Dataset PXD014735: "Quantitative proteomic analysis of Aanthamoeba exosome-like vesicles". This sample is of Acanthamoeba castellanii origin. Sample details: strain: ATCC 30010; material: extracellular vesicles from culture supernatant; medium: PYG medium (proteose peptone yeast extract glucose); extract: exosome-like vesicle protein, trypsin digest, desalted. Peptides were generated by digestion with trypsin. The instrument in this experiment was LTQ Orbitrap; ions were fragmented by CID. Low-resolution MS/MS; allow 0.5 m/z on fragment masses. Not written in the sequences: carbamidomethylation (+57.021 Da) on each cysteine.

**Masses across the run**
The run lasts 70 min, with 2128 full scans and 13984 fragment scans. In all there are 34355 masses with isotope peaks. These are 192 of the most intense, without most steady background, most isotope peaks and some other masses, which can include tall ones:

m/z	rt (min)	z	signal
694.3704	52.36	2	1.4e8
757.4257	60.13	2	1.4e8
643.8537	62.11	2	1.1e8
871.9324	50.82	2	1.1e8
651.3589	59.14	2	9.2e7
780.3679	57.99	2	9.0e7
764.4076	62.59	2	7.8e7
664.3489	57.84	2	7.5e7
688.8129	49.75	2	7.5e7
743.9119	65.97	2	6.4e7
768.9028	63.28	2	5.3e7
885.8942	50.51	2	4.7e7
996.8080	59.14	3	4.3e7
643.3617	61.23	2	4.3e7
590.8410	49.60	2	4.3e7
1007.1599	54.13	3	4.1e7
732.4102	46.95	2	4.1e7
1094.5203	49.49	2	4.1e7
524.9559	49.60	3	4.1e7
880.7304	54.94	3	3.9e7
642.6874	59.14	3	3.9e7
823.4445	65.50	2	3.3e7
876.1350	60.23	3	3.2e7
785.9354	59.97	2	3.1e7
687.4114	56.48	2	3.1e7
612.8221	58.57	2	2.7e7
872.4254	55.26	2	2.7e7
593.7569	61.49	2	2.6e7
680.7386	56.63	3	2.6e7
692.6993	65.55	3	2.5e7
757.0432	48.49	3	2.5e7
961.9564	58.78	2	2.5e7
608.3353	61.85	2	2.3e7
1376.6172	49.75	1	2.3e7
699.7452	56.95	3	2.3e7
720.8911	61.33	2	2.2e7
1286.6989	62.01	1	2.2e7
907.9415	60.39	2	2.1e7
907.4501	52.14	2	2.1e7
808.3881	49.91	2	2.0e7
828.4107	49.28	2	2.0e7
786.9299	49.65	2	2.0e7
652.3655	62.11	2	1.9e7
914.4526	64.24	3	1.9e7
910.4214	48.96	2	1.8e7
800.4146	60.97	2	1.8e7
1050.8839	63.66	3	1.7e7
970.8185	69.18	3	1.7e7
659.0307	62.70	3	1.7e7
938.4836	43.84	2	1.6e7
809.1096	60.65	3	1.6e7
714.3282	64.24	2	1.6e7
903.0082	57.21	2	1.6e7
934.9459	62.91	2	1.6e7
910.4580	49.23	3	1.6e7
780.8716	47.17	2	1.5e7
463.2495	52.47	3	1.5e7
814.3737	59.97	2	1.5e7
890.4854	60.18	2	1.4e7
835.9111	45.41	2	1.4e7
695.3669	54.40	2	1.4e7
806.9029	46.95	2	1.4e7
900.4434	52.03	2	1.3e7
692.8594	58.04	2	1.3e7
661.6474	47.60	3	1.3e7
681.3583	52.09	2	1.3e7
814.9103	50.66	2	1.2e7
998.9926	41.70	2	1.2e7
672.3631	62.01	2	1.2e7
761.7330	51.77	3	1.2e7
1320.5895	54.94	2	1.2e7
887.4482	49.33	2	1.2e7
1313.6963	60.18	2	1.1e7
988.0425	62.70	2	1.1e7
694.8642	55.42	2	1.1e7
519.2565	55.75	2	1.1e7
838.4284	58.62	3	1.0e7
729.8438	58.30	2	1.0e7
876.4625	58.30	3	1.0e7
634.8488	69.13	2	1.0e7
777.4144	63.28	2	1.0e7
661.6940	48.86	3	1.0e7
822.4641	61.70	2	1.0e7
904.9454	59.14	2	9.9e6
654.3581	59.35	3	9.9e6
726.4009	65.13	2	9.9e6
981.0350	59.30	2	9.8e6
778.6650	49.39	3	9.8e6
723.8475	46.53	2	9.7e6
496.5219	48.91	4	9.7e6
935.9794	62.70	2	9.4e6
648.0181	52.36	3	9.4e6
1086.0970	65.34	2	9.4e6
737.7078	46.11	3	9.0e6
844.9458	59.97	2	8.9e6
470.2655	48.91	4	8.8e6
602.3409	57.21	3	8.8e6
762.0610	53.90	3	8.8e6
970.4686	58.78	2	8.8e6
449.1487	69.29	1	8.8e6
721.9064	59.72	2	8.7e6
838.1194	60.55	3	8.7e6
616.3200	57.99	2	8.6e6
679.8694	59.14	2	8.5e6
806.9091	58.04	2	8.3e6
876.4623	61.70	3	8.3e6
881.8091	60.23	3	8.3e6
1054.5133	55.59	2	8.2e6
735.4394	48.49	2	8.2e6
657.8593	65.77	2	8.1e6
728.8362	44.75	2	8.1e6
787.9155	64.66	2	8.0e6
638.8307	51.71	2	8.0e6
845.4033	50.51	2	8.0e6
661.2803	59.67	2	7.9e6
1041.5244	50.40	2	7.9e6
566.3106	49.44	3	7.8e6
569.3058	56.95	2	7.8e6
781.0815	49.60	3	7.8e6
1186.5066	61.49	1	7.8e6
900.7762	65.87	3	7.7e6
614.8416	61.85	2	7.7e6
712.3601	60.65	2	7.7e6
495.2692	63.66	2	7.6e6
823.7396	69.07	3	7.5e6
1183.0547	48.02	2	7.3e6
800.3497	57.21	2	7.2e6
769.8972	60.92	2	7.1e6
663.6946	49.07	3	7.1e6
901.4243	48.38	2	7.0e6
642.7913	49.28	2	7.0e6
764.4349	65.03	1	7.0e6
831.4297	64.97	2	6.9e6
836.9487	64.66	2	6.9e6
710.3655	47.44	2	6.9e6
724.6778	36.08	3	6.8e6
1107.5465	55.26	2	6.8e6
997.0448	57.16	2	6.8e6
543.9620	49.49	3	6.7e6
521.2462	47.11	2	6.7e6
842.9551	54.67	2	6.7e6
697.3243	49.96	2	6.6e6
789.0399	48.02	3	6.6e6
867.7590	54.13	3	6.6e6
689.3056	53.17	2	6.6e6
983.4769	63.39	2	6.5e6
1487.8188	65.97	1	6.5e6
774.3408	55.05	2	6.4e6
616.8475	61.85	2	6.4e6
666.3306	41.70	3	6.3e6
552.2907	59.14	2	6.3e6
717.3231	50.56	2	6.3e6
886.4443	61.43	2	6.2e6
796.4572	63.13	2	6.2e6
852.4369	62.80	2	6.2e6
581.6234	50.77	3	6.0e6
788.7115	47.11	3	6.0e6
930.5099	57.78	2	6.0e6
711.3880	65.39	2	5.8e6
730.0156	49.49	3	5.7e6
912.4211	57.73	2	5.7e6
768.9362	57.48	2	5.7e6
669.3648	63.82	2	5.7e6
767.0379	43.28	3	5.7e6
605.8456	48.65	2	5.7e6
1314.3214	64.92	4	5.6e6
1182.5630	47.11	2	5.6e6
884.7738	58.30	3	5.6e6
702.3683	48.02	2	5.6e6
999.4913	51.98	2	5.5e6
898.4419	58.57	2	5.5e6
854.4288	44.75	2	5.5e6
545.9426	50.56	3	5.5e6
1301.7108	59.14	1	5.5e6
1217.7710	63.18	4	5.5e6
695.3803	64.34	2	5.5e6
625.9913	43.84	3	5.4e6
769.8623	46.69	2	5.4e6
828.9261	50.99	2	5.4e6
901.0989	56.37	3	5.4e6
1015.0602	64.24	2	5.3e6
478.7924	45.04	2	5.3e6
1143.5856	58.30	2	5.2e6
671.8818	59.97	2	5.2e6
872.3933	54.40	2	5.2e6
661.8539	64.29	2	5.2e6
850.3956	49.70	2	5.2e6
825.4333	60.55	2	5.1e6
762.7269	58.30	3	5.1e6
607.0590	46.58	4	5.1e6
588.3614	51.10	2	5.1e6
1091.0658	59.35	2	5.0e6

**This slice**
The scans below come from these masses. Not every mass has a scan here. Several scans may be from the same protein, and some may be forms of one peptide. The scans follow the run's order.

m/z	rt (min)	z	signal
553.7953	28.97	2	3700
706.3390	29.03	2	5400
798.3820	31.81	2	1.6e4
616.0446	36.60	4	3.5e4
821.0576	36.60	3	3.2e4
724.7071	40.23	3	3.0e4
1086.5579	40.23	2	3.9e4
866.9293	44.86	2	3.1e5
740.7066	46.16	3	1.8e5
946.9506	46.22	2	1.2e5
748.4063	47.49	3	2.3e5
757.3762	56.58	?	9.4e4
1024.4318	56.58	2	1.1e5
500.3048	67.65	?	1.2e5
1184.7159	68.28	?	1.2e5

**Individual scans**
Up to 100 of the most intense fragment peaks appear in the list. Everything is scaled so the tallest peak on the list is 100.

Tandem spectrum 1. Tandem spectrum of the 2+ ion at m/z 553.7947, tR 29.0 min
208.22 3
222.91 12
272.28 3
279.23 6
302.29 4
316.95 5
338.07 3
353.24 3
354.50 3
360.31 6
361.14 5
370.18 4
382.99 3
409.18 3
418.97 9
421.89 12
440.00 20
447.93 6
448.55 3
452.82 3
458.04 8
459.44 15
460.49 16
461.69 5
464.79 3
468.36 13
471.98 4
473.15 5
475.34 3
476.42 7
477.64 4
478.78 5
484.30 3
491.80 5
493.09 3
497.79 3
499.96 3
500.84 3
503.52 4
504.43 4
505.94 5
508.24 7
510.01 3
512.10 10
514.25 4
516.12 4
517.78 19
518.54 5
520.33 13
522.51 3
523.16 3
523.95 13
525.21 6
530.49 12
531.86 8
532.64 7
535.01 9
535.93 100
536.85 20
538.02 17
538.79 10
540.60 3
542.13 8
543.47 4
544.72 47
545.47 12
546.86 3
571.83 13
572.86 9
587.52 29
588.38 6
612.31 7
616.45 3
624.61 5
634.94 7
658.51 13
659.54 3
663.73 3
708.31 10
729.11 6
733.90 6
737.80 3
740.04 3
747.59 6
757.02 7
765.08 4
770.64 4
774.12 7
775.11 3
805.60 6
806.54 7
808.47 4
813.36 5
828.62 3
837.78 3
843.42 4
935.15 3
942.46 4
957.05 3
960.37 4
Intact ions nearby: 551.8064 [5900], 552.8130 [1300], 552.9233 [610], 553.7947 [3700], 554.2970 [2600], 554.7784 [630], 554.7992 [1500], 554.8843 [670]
Assignment: ATEFAGAVVNK
Estimated probability: 99%
From: Uncharacterized protein (ACA1_108230, L8GF26)
Matched peaks: b3+ (302.29) | y3+ (360.31) | y4+ (459.44) | b5+ (520.33) | y5+ (530.49) | precursor-H2O++ (544.72) | y6+ (587.52) | y6+ iso1 (588.38) | y7+ (658.51) | y7+ iso1 (659.54) | y8+ (805.60) | b9-H2O+ (828.62)

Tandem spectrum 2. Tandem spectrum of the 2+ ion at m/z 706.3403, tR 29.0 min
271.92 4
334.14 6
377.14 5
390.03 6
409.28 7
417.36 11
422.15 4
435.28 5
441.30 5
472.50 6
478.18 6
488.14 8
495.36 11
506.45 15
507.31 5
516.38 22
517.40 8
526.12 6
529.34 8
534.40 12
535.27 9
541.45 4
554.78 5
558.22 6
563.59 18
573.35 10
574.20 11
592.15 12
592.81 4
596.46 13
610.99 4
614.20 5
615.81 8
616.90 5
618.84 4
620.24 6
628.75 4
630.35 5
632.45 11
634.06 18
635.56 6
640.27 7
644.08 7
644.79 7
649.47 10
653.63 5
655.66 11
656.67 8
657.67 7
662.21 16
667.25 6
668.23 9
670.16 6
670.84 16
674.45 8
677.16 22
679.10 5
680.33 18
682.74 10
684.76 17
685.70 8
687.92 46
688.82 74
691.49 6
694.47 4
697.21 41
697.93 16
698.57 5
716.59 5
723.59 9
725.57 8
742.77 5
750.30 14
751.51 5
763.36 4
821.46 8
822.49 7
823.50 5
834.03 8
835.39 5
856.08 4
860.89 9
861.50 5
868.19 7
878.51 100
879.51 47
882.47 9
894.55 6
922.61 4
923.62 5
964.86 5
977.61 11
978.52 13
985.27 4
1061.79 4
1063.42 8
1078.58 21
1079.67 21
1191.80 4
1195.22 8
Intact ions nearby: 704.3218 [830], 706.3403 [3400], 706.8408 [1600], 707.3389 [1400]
Assignment: YGITVGATNSDDAK
Estimated probability: 99%
From: Peptidase, S8/S53 subfamily protein (ACA1_316750, L8GLP0)
Matched peaks: b3+ (334.14) | b4-H2O+ (417.36) | b4+ (435.28) | a5+ (506.45) | b5-H2O+ (516.38) | b5-H2O+ iso1 (517.40) | b5+ (534.40) | b6-H2O+ (573.35) | y12++ (596.46) | y6+ (649.47) | precursor-H2O++ (697.21) | y7+ (750.30) | b8+ (763.36) | y8+ (821.46) | y9-NH3+ (861.50) | y9+ (878.51) | y9+ iso1 (879.51) | y10+ (977.61) | y11+ (1078.58) | b11+ (1079.67) | y12+ (1191.80)

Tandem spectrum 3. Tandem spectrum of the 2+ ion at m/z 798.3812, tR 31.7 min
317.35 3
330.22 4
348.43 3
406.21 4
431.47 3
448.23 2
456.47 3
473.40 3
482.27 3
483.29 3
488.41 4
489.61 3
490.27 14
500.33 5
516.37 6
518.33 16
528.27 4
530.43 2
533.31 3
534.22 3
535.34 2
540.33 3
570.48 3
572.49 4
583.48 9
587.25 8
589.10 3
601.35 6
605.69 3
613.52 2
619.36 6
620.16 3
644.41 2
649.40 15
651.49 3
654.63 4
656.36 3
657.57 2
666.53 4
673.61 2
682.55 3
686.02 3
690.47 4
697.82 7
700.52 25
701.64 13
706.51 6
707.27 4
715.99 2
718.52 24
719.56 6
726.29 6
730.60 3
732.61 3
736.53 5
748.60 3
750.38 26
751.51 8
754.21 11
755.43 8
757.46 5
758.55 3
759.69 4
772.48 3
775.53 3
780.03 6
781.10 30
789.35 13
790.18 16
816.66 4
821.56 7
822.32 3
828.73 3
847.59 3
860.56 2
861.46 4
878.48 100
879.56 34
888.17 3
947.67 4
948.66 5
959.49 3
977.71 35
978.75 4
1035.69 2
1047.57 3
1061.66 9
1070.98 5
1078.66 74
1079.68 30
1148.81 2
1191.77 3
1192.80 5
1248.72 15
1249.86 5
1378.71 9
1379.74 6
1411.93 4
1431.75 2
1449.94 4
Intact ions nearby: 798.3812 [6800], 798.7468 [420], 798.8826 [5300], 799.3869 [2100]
Relative to scan 2, the neutral mass is about 184.08 Da heavier. The peaks in common include scan 2's y6+, y7+, y8+, y9+, y10+, y11+ and y12+. Moved by the same mass: scan 2's b3+ to 518.33 (b5+ here), b4+ to 619.36 (b6+ here), b5+ to 718.52 (b7+ here), b8+ to 947.67 (b10+ here).
Assignment: SPYGITVGATNSDDAK
Estimated probability: 99%
From: Peptidase, S8/S53 subfamily protein (ACA1_316750, L8GLP0)
Matched peaks: b3-H2O+ (330.22) | y4+ (448.23) | a5+ (490.27) | b5-H2O+ (500.33) | b5+ (518.33) | y5+ (535.34) | b6-H2O+ (601.35) | b6+ (619.36) | b6+ iso1 (620.16) | y6+ (649.40) | a7+ (690.47) | b7-H2O+ (700.52) | b7-H2O+ iso1 (701.64) | b7+ (718.52) | b7+ iso1 (719.56) | y7+ (750.38) | y7+ iso1 (751.51) | b8-H2O+ (757.46) | b8-H2O+ iso1 (758.55) | b8+ (775.53) | precursor-H2O++ (789.35) | y8+ (821.56) | y9-H2O+ (860.56) | y9-NH3+ (861.46) | y9+ (878.48) | y9+ iso1 (879.56) | b10+ (947.67) | y10-H2O+ (959.49) | y10+ (977.71) | y10+ iso1 (978.75) | b11+ (1061.66) | y11+ (1078.66) | y11+ iso1 (1079.68) | b12+ (1148.81) | y12+ (1191.77) | y13+ (1248.72) | y13+ iso1 (1249.86) | b14+ (1378.71) | b14+ iso1 (1379.74) | b15-H2O+ (1431.75)

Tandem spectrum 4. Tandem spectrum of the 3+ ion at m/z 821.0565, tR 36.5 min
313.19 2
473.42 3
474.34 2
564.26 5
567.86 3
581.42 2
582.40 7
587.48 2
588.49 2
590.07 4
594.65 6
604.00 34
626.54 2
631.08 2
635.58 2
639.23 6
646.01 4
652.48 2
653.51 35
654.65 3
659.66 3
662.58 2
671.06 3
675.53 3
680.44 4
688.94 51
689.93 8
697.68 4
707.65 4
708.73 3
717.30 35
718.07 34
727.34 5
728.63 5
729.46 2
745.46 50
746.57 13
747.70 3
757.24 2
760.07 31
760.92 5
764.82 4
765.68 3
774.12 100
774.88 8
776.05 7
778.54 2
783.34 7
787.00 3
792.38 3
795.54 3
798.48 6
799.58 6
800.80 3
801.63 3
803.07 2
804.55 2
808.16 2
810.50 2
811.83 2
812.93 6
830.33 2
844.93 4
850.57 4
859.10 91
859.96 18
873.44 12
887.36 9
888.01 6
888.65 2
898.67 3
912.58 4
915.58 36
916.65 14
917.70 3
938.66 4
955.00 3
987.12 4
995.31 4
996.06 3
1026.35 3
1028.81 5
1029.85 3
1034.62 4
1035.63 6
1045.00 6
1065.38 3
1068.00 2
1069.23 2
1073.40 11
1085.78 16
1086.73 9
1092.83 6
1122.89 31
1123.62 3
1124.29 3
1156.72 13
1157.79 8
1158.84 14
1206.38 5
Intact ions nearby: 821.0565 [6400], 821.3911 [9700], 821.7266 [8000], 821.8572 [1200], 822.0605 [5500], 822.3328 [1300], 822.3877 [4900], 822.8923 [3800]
Assignment: DYDCYGHGTHVAGIVAGTNVGVAK
Estimated probability: 99%
From: Peptidase, S8/S53 subfamily protein (ACA1_316750, L8GLP0)
Matched peaks: y5+ (473.42) | y6+ (587.48) | b10++ (604.00) | b11++ (653.51) | b12++ (688.94) | b5+ or b13++ (717.30) | y8+ (745.46) | y8+ iso1 (746.57) | b14++ (774.12) | y9-H2O+ (798.48) | b16++ (859.10) | y19++ (873.44) | b17++ (887.36) | y10+ (915.58) | y10+ iso1 (916.65) | y21++ (1034.62) | b21++ (1073.40) | y12+ (1085.78) | y12+ iso1 (1086.73) | b22++ (1122.89) | y13+ (1156.72) | y13+ iso1 (1157.79) | b10+ (1206.38)

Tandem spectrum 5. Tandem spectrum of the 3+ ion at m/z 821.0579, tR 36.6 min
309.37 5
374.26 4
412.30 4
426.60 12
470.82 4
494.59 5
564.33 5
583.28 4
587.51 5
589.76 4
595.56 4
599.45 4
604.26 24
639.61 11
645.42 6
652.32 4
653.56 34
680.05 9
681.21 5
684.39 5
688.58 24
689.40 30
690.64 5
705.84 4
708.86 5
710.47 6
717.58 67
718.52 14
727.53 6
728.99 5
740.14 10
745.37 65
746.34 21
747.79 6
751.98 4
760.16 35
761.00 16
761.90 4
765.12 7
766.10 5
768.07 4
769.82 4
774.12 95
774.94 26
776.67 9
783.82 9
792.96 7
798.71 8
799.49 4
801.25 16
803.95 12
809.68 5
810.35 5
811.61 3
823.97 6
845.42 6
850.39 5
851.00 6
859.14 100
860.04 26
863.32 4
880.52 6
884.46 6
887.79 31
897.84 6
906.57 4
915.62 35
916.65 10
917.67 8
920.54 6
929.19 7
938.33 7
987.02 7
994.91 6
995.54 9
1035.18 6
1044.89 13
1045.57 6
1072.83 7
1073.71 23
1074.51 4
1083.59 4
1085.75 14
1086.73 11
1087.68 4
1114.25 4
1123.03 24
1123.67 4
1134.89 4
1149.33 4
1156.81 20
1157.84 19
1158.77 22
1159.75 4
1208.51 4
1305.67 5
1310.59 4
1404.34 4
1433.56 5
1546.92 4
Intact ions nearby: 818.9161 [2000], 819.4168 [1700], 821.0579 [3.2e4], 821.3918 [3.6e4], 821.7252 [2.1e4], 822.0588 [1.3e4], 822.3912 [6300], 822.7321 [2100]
The same precursor as scan 4 and at about the same time. The peaks in common include scan 4's b14++, b16++, b17++, y6+, y8+, y10+, y12+ and y13+.
Assignment: DYDCYGHGTHVAGIVAGTNVGVAK
Estimated probability: 99%
From: Peptidase, S8/S53 subfamily protein (ACA1_316750, L8GLP0)
Matched peaks: y4+ (374.26) | y6+ (587.51) | b11++ (653.56) | b12-H2O++ (680.05) | y7+ (688.58) | b13++ (717.58) | y8-H2O+ (727.53) | y8+ (745.37) | y8+ iso1 (746.34) | b14++ (774.12) | b16++ (859.14) | b17++ (887.79) | y10+ (915.62) | y10+ iso1 (916.65) | b20++ (1044.89) | y12+ (1085.75) | y12+ iso1 (1086.73) | y13+ (1156.81) | b11+ (1305.67) | b13+ (1433.56) | b14+ (1546.92)

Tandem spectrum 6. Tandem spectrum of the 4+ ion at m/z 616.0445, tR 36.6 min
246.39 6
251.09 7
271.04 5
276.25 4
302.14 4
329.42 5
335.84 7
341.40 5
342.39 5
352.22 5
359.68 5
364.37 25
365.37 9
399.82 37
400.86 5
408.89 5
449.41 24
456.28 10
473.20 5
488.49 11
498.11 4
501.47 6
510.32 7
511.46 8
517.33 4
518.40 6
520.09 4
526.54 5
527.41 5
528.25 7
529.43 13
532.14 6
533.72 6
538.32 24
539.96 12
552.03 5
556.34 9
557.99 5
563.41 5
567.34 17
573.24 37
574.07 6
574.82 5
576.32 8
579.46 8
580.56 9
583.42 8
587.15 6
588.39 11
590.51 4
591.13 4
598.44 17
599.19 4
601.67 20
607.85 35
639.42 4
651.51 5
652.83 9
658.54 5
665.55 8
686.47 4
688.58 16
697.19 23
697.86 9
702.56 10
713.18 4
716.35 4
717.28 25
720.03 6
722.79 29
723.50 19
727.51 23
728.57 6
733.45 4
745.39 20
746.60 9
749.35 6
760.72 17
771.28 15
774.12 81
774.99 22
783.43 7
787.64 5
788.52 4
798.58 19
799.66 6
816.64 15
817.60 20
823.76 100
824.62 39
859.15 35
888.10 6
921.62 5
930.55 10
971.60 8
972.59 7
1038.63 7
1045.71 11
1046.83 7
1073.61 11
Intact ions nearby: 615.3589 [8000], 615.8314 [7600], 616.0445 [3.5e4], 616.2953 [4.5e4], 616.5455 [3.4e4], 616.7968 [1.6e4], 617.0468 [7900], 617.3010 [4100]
The same neutral mass as scan 4, in a different charge state and at about the same time. The peaks in common include scan 4's b16++, y5+ and y8+.
Assignment: DYDCYGHGTHVAGIVAGTNVGVAK
Estimated probability: 90%
From: Peptidase, S8/S53 subfamily protein (ACA1_316750, L8GLP0)
Matched peaks: a2+ (251.09) | b7++ or y5-NH3+ (456.28) | y5+ (473.20) | b16+++ (573.24) | y15++ (697.19) | b5+ or b13++ (717.28) | y8-H2O+ (727.51) | y8-H2O+ iso1 (728.57) | y8+ (745.39) | b14++ or b6+ (774.12) | y9+ (816.64) | b15++ (823.76) | b16++ (859.15)

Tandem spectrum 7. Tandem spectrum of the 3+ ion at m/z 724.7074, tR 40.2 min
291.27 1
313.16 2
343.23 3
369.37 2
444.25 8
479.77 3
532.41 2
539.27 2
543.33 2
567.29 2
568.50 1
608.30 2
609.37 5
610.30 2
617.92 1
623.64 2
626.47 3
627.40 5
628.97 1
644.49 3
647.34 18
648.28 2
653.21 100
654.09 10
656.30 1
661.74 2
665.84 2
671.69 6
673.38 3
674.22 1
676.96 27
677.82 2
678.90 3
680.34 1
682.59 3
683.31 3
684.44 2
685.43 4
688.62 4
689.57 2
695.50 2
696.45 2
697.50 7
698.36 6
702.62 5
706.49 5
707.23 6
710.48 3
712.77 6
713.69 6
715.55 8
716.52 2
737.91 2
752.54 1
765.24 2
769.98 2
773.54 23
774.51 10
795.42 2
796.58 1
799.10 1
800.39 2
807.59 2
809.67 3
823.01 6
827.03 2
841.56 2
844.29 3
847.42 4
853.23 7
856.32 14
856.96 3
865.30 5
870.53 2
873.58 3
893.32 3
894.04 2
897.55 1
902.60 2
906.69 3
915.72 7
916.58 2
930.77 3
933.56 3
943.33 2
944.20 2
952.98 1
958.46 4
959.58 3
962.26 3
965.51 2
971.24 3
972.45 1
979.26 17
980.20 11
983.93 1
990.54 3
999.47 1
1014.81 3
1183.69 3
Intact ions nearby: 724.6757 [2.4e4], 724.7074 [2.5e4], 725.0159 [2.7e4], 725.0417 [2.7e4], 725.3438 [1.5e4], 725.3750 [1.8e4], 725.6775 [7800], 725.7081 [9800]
Assignment: GIVVVSAAGNSNIDACTVTPAR
Estimated probability: 98%
From: Peptidase, S8/S53 subfamily protein (ACA1_316750, L8GLP0)
Matched peaks: y3+ (343.23) | y4+ (444.25) | y12++ (653.21) | b8+ (697.50) | y15++ (773.54) | b18-H2O++ or b18-NH3++ (856.32) | y18++ (902.60)

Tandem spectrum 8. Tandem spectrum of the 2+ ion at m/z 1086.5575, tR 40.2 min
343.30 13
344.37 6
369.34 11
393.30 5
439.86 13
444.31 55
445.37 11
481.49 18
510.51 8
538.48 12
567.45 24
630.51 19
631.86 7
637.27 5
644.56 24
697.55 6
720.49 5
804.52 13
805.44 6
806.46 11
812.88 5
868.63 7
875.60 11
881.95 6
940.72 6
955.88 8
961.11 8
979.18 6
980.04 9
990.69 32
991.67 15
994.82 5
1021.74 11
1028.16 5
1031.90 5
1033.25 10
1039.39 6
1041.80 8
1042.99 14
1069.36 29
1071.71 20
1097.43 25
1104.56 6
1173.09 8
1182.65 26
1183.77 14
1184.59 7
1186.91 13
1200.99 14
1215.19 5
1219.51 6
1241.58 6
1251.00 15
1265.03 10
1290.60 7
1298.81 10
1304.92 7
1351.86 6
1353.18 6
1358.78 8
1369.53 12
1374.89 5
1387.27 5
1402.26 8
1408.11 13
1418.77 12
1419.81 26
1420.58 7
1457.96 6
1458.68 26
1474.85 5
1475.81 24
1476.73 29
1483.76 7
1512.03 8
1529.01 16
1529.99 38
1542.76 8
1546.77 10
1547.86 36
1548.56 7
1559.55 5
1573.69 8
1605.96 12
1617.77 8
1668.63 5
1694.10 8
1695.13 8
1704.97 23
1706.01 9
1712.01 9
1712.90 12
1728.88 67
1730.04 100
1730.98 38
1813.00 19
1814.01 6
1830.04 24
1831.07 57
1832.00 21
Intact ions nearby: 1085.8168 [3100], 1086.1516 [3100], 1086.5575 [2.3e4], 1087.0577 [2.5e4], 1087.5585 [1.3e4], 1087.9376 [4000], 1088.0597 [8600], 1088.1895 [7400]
The same neutral mass as scan 7, in a different charge state and at about the same time. Recurring here: scan 7's b8+, y3+ and y4+.
Assignment: GIVVVSAAGNSNIDACTVTPAR
Estimated probability: 99%
From: Peptidase, S8/S53 subfamily protein (ACA1_316750, L8GLP0)
Matched peaks: y3+ (343.30) | b4+ (369.34) | y4+ (444.31) | y4+ iso1 (445.37) | y6+ (644.56) | b8+ (697.55) | y7+ (804.52) | y7+ iso1 (805.44) | b10+ (868.63) | y8+ (875.60) | y9+ (990.69) | y9+ iso1 (991.67) | b13+ (1182.65) | b13+ iso1 (1183.77) | y12+ (1304.92) | b15-NH3+ (1351.86) | y13+ (1418.77) | y14-H2O+ (1457.96) | y14+ (1475.81) | b16+ (1529.01) | y15+ (1546.77) | y16+ (1617.77) | y17+ (1704.97) | y17+ iso1 (1706.01) | b18-NH3+ (1712.01) | b18+ (1728.88) | b19-NH3+ (1813.00) | b19-NH3+ iso1 (1814.01) | b19+ (1830.04)

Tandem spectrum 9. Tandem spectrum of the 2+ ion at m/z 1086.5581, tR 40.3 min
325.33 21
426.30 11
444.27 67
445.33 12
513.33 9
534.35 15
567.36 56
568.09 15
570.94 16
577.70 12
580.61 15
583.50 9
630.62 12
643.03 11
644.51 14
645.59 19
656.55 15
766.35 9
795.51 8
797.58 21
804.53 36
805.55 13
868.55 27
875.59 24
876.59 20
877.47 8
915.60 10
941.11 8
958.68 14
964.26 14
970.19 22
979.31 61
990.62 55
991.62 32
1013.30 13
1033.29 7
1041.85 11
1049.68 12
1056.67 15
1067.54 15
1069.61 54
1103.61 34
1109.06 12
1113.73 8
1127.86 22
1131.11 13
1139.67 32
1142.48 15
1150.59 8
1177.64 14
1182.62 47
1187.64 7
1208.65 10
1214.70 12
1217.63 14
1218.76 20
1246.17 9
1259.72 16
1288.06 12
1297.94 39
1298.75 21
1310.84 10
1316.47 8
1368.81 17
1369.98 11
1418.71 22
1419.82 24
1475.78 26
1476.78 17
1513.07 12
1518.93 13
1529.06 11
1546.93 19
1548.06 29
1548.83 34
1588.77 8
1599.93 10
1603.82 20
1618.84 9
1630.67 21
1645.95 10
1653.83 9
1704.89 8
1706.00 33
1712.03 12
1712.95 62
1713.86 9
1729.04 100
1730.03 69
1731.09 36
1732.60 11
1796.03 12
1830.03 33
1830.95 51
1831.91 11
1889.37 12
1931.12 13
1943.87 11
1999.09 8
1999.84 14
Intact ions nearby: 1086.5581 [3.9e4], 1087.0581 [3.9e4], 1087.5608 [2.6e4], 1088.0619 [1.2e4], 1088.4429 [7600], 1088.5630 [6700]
The same precursor as scan 8 and at about the same time. Shared peaks include scan 8's y6+, y7+, y8+, y9+, y13+, y14+, y15+ and y17+.
Assignment: GIVVVSAAGNSNIDACTVTPAR
Estimated probability: 99%
From: Peptidase, S8/S53 subfamily protein (ACA1_316750, L8GLP0)
Matched peaks: y3-H2O+ (325.33) | y4-H2O+ (426.30) | y4+ (444.27) | y4+ iso1 (445.33) | y6+ (644.51) | y7+ (804.53) | y7+ iso1 (805.55) | b10+ (868.55) | y8+ (875.59) | y9+ (990.62) | y9+ iso1 (991.62) | b12+ (1069.61) | y10+ (1103.61) | b13+ (1182.62) | y11+ (1217.63) | b14+ (1297.94) | b14+ iso1 (1298.75) | b15+ (1368.81) | b15+ iso1 (1369.98) | y13+ (1418.71) | y13+ iso1 (1419.82) | y14+ (1475.78) | y14+ iso1 (1476.78) | y15+ (1546.93) | y16-H2O+ (1599.93) | y17+ (1704.89) | b18-NH3+ (1712.03) | b18+ (1729.04) | b18+ iso1 (1730.03) | b19+ (1830.03)

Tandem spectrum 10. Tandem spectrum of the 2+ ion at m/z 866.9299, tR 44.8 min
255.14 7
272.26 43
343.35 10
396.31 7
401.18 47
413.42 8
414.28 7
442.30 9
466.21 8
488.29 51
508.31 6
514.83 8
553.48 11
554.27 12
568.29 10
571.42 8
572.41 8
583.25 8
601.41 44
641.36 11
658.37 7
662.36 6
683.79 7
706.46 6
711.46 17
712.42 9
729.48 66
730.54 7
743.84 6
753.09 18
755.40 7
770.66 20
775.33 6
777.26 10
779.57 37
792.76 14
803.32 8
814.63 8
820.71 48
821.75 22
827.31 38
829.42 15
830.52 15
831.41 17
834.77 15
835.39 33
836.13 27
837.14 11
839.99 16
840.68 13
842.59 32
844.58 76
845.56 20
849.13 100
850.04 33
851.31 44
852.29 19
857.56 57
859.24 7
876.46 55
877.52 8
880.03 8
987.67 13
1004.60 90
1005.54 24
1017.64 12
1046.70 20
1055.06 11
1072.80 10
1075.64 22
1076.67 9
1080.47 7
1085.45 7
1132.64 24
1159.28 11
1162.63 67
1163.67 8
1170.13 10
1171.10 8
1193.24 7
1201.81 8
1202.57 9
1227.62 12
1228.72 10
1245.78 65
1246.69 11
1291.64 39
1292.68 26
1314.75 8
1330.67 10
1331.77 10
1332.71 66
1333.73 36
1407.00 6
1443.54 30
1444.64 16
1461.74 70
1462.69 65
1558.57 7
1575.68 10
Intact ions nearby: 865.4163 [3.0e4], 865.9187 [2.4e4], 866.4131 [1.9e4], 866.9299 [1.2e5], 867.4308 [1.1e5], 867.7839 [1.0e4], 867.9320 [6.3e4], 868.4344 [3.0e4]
Assignment: DLNVESAQFQLSEPR
Estimated probability: 99%
From: Uncharacterized protein (ACA1_108230, L8GF26)
Matched peaks: y2-NH3+ (255.14) | y2+ (272.26) | b3+ (343.35) | y3+ (401.18) | b4+ (442.30) | y4+ (488.29) | b5-NH3+ (554.27) | b5+ (571.42) | y5+ (601.41) | b6-NH3+ (641.36) | b6+ (658.37) | y6-H2O+ or b7-H2O+ (711.46) | y6+ (729.48) | y6+ iso1 (730.54) | y13++ (753.09) | b8+ (857.56) | y7+ (876.46) | y7+ iso1 (877.52) | y8+ (1004.60) | y8+ iso1 (1005.54) | y9+ (1075.64) | y9+ iso1 (1076.67) | b10+ (1132.64) | y10+ (1162.63) | y10+ iso1 (1163.67) | b11-H2O+ (1227.62) | b11-H2O+ iso1 (1228.72) | b11+ (1245.78) | b11+ iso1 (1246.69) | y11+ (1291.64) | y11+ iso1 (1292.68) | b12-H2O+ (1314.75) | b12+ (1332.71) | b12+ iso1 (1333.73) | b13+ (1461.74) | b13+ iso1 (1462.69)

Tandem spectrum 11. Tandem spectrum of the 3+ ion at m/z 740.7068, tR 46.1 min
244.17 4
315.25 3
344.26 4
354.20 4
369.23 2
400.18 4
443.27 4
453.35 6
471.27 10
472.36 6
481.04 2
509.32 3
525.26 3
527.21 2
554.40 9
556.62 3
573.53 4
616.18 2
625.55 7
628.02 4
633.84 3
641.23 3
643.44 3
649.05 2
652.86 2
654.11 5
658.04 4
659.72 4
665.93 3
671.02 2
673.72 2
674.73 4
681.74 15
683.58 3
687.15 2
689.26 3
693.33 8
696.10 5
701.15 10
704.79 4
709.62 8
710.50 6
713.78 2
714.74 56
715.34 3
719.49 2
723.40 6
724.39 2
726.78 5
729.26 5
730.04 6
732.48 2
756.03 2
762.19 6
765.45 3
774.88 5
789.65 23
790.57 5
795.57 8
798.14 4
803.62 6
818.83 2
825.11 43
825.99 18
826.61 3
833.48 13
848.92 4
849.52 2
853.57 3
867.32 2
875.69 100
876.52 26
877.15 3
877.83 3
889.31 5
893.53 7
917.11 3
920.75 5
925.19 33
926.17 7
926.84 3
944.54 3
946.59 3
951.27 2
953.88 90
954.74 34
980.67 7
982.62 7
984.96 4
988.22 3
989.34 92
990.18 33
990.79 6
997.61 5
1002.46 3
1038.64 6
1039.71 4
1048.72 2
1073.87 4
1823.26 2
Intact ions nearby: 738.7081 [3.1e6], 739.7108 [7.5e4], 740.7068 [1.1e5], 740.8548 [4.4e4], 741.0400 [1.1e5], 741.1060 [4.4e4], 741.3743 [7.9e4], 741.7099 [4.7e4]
Assignment: SGVAGVTATDGTAWFAGGVDRPK
Estimated probability: 99%
From: Uncharacterized protein (ACA1_108230, L8GF26)
Matched peaks: b4+ (315.25) | b5-H2O+ (354.20) | b6+ (471.27) | b12++ (509.32) | b7-H2O+ (554.40) | b8+ (643.44) | y12++ (652.86) | y13++ (681.74) | y15++ (789.65) | y16++ (825.11) | y17++ (875.69) | y18++ (925.19) | y9+ (946.59) | y19++ (953.88) | y20++ or b21++ (989.34) | y21++ (1038.64)

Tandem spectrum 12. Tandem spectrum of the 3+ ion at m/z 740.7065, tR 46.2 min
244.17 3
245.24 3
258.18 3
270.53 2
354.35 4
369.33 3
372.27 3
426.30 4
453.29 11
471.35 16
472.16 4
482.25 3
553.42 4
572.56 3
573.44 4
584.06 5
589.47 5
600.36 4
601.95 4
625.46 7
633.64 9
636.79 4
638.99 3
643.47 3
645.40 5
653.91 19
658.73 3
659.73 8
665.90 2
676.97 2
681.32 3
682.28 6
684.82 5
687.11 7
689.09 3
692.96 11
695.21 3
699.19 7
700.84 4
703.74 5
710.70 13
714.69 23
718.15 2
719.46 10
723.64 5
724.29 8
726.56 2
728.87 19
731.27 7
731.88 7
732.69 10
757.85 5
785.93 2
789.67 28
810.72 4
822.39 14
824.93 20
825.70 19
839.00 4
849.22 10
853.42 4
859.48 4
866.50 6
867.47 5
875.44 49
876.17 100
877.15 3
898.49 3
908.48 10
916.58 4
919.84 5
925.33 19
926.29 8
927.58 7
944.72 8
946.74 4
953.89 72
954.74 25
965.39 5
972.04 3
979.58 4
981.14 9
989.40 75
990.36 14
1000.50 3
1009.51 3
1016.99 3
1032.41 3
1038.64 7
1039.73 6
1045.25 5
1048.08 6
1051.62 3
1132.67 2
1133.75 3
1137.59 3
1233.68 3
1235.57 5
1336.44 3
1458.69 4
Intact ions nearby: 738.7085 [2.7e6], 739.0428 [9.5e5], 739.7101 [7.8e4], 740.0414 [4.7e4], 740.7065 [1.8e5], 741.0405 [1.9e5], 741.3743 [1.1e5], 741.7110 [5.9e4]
The same precursor as scan 11 and at about the same time. Recurring here: that scan's b8+, y13++, y15++, y16++, y17++, y18++, y19++ and y21++.
Assignment: SGVAGVTATDGTAWFAGGVDRPK
Estimated probability: 99%
From: Uncharacterized protein (ACA1_108230, L8GF26)
Matched peaks: b5+ (372.27) | b6-H2O+ (453.29) | b6+ (471.35) | b6+ iso1 (472.16) | b8+ (643.47) | y13++ (681.32) | y21+++ (692.96) | y15++ (789.67) | y16++ (824.93) | b10+ (859.48) | y17++ (875.44) | y18++ (925.33) | y19++ (953.89) | y20++ or b21++ (989.40) | y21++ (1038.64) | y10+ (1132.67)

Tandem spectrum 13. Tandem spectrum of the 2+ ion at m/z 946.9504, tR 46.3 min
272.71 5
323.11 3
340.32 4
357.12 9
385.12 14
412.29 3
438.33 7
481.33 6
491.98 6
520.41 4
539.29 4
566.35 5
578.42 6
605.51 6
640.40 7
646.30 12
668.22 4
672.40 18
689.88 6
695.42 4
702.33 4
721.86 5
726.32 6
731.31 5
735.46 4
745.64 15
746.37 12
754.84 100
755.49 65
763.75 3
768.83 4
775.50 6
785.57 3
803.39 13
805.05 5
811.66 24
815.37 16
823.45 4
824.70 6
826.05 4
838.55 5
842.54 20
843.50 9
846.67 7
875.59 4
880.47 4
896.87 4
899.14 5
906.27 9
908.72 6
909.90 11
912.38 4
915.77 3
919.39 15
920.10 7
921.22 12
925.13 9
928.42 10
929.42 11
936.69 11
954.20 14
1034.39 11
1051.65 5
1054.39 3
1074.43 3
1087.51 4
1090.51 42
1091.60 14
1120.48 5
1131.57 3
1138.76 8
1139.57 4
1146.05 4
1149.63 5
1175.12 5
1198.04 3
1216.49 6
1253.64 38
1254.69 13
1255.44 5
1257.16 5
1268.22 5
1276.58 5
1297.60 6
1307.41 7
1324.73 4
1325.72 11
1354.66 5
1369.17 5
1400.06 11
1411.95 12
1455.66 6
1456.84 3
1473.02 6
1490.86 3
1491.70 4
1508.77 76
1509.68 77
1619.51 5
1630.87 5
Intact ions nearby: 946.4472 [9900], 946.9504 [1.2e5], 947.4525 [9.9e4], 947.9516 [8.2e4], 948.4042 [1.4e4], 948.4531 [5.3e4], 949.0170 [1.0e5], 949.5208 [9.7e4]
Assignment: GVDIPSAYFTSDTTYQK
Estimated probability: 99%
From: Peptidase, S8/S53 subfamily protein (ACA1_316750, L8GLP0)
Matched peaks: a4+ (357.12) | b4+ (385.12) | y3+ (438.33) | y4+ (539.29) | y13++ (754.84) | y6+ (755.49) | a8+ (775.50) | b8-H2O+ (785.57) | b8+ (803.39) | y14++ (811.66) | y7+ (842.54) | y7+ iso1 (843.50) | b10+ (1051.65) | y9+ (1090.51) | y9+ iso1 (1091.60) | b11-H2O+ (1120.48) | b11+ (1138.76) | b11+ iso1 (1139.57) | y10+ (1253.64) | y10+ iso1 (1254.69) | y11+ (1324.73) | b13+ (1354.66) | y12+ (1411.95) | b14+ (1455.66) | b14+ iso1 (1456.84) | y13-H2O+ (1490.86) | y13-NH3+ (1491.70) | y13+ (1508.77) | y13+ iso1 (1509.68)

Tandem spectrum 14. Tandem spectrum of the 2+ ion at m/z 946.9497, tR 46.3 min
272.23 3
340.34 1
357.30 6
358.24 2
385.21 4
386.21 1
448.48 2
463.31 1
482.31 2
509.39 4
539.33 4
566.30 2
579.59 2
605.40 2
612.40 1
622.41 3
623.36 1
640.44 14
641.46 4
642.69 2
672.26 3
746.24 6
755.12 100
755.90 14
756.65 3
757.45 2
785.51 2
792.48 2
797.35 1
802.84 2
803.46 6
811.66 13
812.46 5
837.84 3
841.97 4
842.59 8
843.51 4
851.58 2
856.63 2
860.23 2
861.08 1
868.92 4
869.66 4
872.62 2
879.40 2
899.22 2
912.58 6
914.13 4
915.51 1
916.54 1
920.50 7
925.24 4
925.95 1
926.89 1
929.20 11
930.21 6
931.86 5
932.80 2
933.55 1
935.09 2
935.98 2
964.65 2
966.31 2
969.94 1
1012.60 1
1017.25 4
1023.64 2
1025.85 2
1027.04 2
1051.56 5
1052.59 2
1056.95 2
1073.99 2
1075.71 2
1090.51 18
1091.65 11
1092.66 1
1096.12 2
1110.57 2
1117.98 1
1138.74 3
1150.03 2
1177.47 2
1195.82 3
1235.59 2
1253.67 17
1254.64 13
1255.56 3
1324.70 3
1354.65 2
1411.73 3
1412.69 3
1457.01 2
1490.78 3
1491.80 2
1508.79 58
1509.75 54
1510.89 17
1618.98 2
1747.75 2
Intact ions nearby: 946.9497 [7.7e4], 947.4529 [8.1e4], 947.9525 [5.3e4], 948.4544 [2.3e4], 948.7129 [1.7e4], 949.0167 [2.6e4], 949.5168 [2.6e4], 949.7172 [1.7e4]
The same precursor as scan 13 and at about the same time. The peaks in common include scan 13's y4+, y7+, y9+, y11+, y12+, y13+, y13++ and y14++.
Assignment: GVDIPSAYFTSDTTYQK
Estimated probability: 99%
From: Peptidase, S8/S53 subfamily protein (ACA1_316750, L8GLP0)
Matched peaks: b3+ (272.23) | a4+ (357.30) | b4+ (385.21) | b4+ iso1 (386.21) | y4+ (539.33) | y5+ or b7+ (640.44) | y13++ (755.12) | b8+ (803.46) | y14++ (811.66) | y7+ (842.59) | y7+ iso1 (843.51) | y15++ (868.92) | a10+ (1023.64) | b10+ (1051.56) | b10+ iso1 (1052.59) | y9+ (1090.51) | y9+ iso1 (1091.65) | b11+ (1138.74) | y10+ or b12+ (1253.67) | y11+ (1324.70) | y12+ (1411.73) | y12+ iso1 (1412.69) | y13-H2O+ (1490.78) | y13+ (1508.79) | y13+ iso1 (1509.75)

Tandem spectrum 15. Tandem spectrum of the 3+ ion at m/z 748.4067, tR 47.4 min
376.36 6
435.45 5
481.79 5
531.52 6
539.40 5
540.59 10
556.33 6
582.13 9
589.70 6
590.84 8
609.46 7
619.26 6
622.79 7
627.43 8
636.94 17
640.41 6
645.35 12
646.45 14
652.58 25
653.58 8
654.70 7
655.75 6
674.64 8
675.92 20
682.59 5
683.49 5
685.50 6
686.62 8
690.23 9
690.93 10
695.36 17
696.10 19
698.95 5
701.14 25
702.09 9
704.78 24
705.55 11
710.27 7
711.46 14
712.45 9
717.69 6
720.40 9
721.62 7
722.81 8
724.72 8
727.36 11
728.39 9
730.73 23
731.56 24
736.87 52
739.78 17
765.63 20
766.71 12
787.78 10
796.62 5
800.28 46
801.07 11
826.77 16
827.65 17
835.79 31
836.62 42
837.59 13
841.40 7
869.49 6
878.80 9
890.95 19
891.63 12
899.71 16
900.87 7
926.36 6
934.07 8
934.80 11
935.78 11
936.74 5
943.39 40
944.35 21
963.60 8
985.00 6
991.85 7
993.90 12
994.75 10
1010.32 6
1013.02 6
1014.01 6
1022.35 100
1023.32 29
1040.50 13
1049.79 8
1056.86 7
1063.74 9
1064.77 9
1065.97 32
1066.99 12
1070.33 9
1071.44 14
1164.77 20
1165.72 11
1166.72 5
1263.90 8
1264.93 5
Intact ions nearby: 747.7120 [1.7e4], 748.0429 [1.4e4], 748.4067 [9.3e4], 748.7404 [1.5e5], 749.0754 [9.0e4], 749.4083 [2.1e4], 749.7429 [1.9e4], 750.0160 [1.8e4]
Assignment: LSGTSQATPHVTGAVALYLGATK
Estimated probability: 99%
From: Peptidase, S8/S53 subfamily protein (ACA1_316750, L8GLP0)
Matched peaks: y4+ (376.36) | b11++ (540.59) | b6-H2O+ (556.33) | b12++ (590.84) | b7-H2O+ (627.43) | b7+ (645.35) | y6+ (652.58) | y6+ iso1 (653.58) | y14++ (701.14) | b15++ (704.78) | y7+ (765.63) | y7+ iso1 (766.71) | b17++ (796.62) | y16++ (800.28) | y17++ (835.79) | y8+ (836.62) | y8+ iso1 (837.59) | y18++ (899.71) | y9+ (935.78) | y9+ iso1 (936.74) | y19++ (943.39) | y20++ (993.90) | y21++ (1022.35) | y11+ (1063.74) | y22++ (1065.97) | y12+ (1164.77) | y12+ iso1 (1165.72) | y13+ (1263.90) | y13+ iso1 (1264.93)

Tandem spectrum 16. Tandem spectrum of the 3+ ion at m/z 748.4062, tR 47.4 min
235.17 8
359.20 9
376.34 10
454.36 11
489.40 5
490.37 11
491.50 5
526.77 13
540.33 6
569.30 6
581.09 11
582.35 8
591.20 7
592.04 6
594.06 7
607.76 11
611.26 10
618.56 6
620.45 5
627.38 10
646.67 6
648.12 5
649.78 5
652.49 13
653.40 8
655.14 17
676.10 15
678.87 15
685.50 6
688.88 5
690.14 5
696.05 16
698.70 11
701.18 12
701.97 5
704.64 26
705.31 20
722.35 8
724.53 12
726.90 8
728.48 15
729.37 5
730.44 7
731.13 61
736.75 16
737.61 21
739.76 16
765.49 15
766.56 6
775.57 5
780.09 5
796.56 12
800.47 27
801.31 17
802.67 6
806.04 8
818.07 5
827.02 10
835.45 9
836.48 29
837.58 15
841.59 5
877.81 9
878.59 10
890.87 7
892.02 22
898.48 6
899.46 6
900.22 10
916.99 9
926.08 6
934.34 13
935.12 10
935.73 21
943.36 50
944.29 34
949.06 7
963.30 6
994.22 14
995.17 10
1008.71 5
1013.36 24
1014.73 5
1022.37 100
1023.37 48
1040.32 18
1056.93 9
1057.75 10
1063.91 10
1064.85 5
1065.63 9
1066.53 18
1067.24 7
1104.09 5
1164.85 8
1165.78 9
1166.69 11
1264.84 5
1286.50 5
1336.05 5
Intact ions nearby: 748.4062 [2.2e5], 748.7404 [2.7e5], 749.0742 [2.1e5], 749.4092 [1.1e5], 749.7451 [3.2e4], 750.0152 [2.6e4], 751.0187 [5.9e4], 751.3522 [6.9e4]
The same precursor as scan 15 and at about the same time. Shared peaks include that scan's y8+, y9+, y12+, y14++, y17++, y19++, y21++ and y22++.
Assignment: LSGTSQATPHVTGAVALYLGATK
Estimated probability: 99%
From: Peptidase, S8/S53 subfamily protein (ACA1_316750, L8GLP0)
Matched peaks: b4+ (359.20) | y4+ (376.34) | y5+ (489.40) | b11++ (540.33) | b7-H2O+ (627.38) | y6+ (652.49) | b14++ (655.14) | y14++ (701.18) | b15++ (704.64) | b8-H2O+ (728.48) | b16-H2O++ (731.13) | y7+ (765.49) | y7+ iso1 (766.56) | b17++ (796.56) | y17++ (835.45) | y8+ (836.48) | y8+ iso1 (837.58) | y9+ (935.73) | y19++ (943.36) | y21++ (1022.37) | b22-H2O++ (1040.32) | y22++ (1065.63) | y12+ (1164.85)

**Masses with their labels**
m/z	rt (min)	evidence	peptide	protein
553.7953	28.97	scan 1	ATEFAGAVVNK	Uncharacterized protein (L8GF26)
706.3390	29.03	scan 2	YGITVGATNSDDAK	Peptidase, S8/S53 subfamily protein (L8GLP0)
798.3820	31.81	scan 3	SPYGITVGATNSDDAK	Peptidase, S8/S53 subfamily protein (L8GLP0)
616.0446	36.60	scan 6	DYDCYGHGTHVAGIVAGTNVGVAK	Peptidase, S8/S53 subfamily protein (L8GLP0)
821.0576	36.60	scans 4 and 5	DYDCYGHGTHVAGIVAGTNVGVAK	Peptidase, S8/S53 subfamily protein (L8GLP0)
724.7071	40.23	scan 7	GIVVVSAAGNSNIDACTVTPAR	Peptidase, S8/S53 subfamily protein (L8GLP0)
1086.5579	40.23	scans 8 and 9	GIVVVSAAGNSNIDACTVTPAR	Peptidase, S8/S53 subfamily protein (L8GLP0)
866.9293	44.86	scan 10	DLNVESAQFQLSEPR	Uncharacterized protein (L8GF26)
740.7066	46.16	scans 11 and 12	SGVAGVTATDGTAWFAGGVDRPK	Uncharacterized protein (L8GF26)
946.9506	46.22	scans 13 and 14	GVDIPSAYFTSDTTYQK	Peptidase, S8/S53 subfamily protein (L8GLP0)
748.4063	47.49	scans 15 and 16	LSGTSQATPHVTGAVALYLGATK	Peptidase, S8/S53 subfamily protein (L8GLP0)
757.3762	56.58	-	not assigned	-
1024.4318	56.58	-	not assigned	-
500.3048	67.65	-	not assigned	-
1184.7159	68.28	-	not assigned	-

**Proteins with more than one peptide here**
- Scans 1, 10, 11 and 12: 3 peptides of Uncharacterized protein (ACA1_108230, L8GF26). These scans cover residues 154-164, 203-225 and 238-252 of its 434 residues.
- Scans 2, 3, 4, 5, 6, 7, 8, 9, 13, 14, 15 and 16: 6 peptides of Peptidase, S8/S53 subfamily protein (ACA1_316750, L8GLP0). These scans cover residues 107-130, 193-230 and 246-285 of its 981 residues.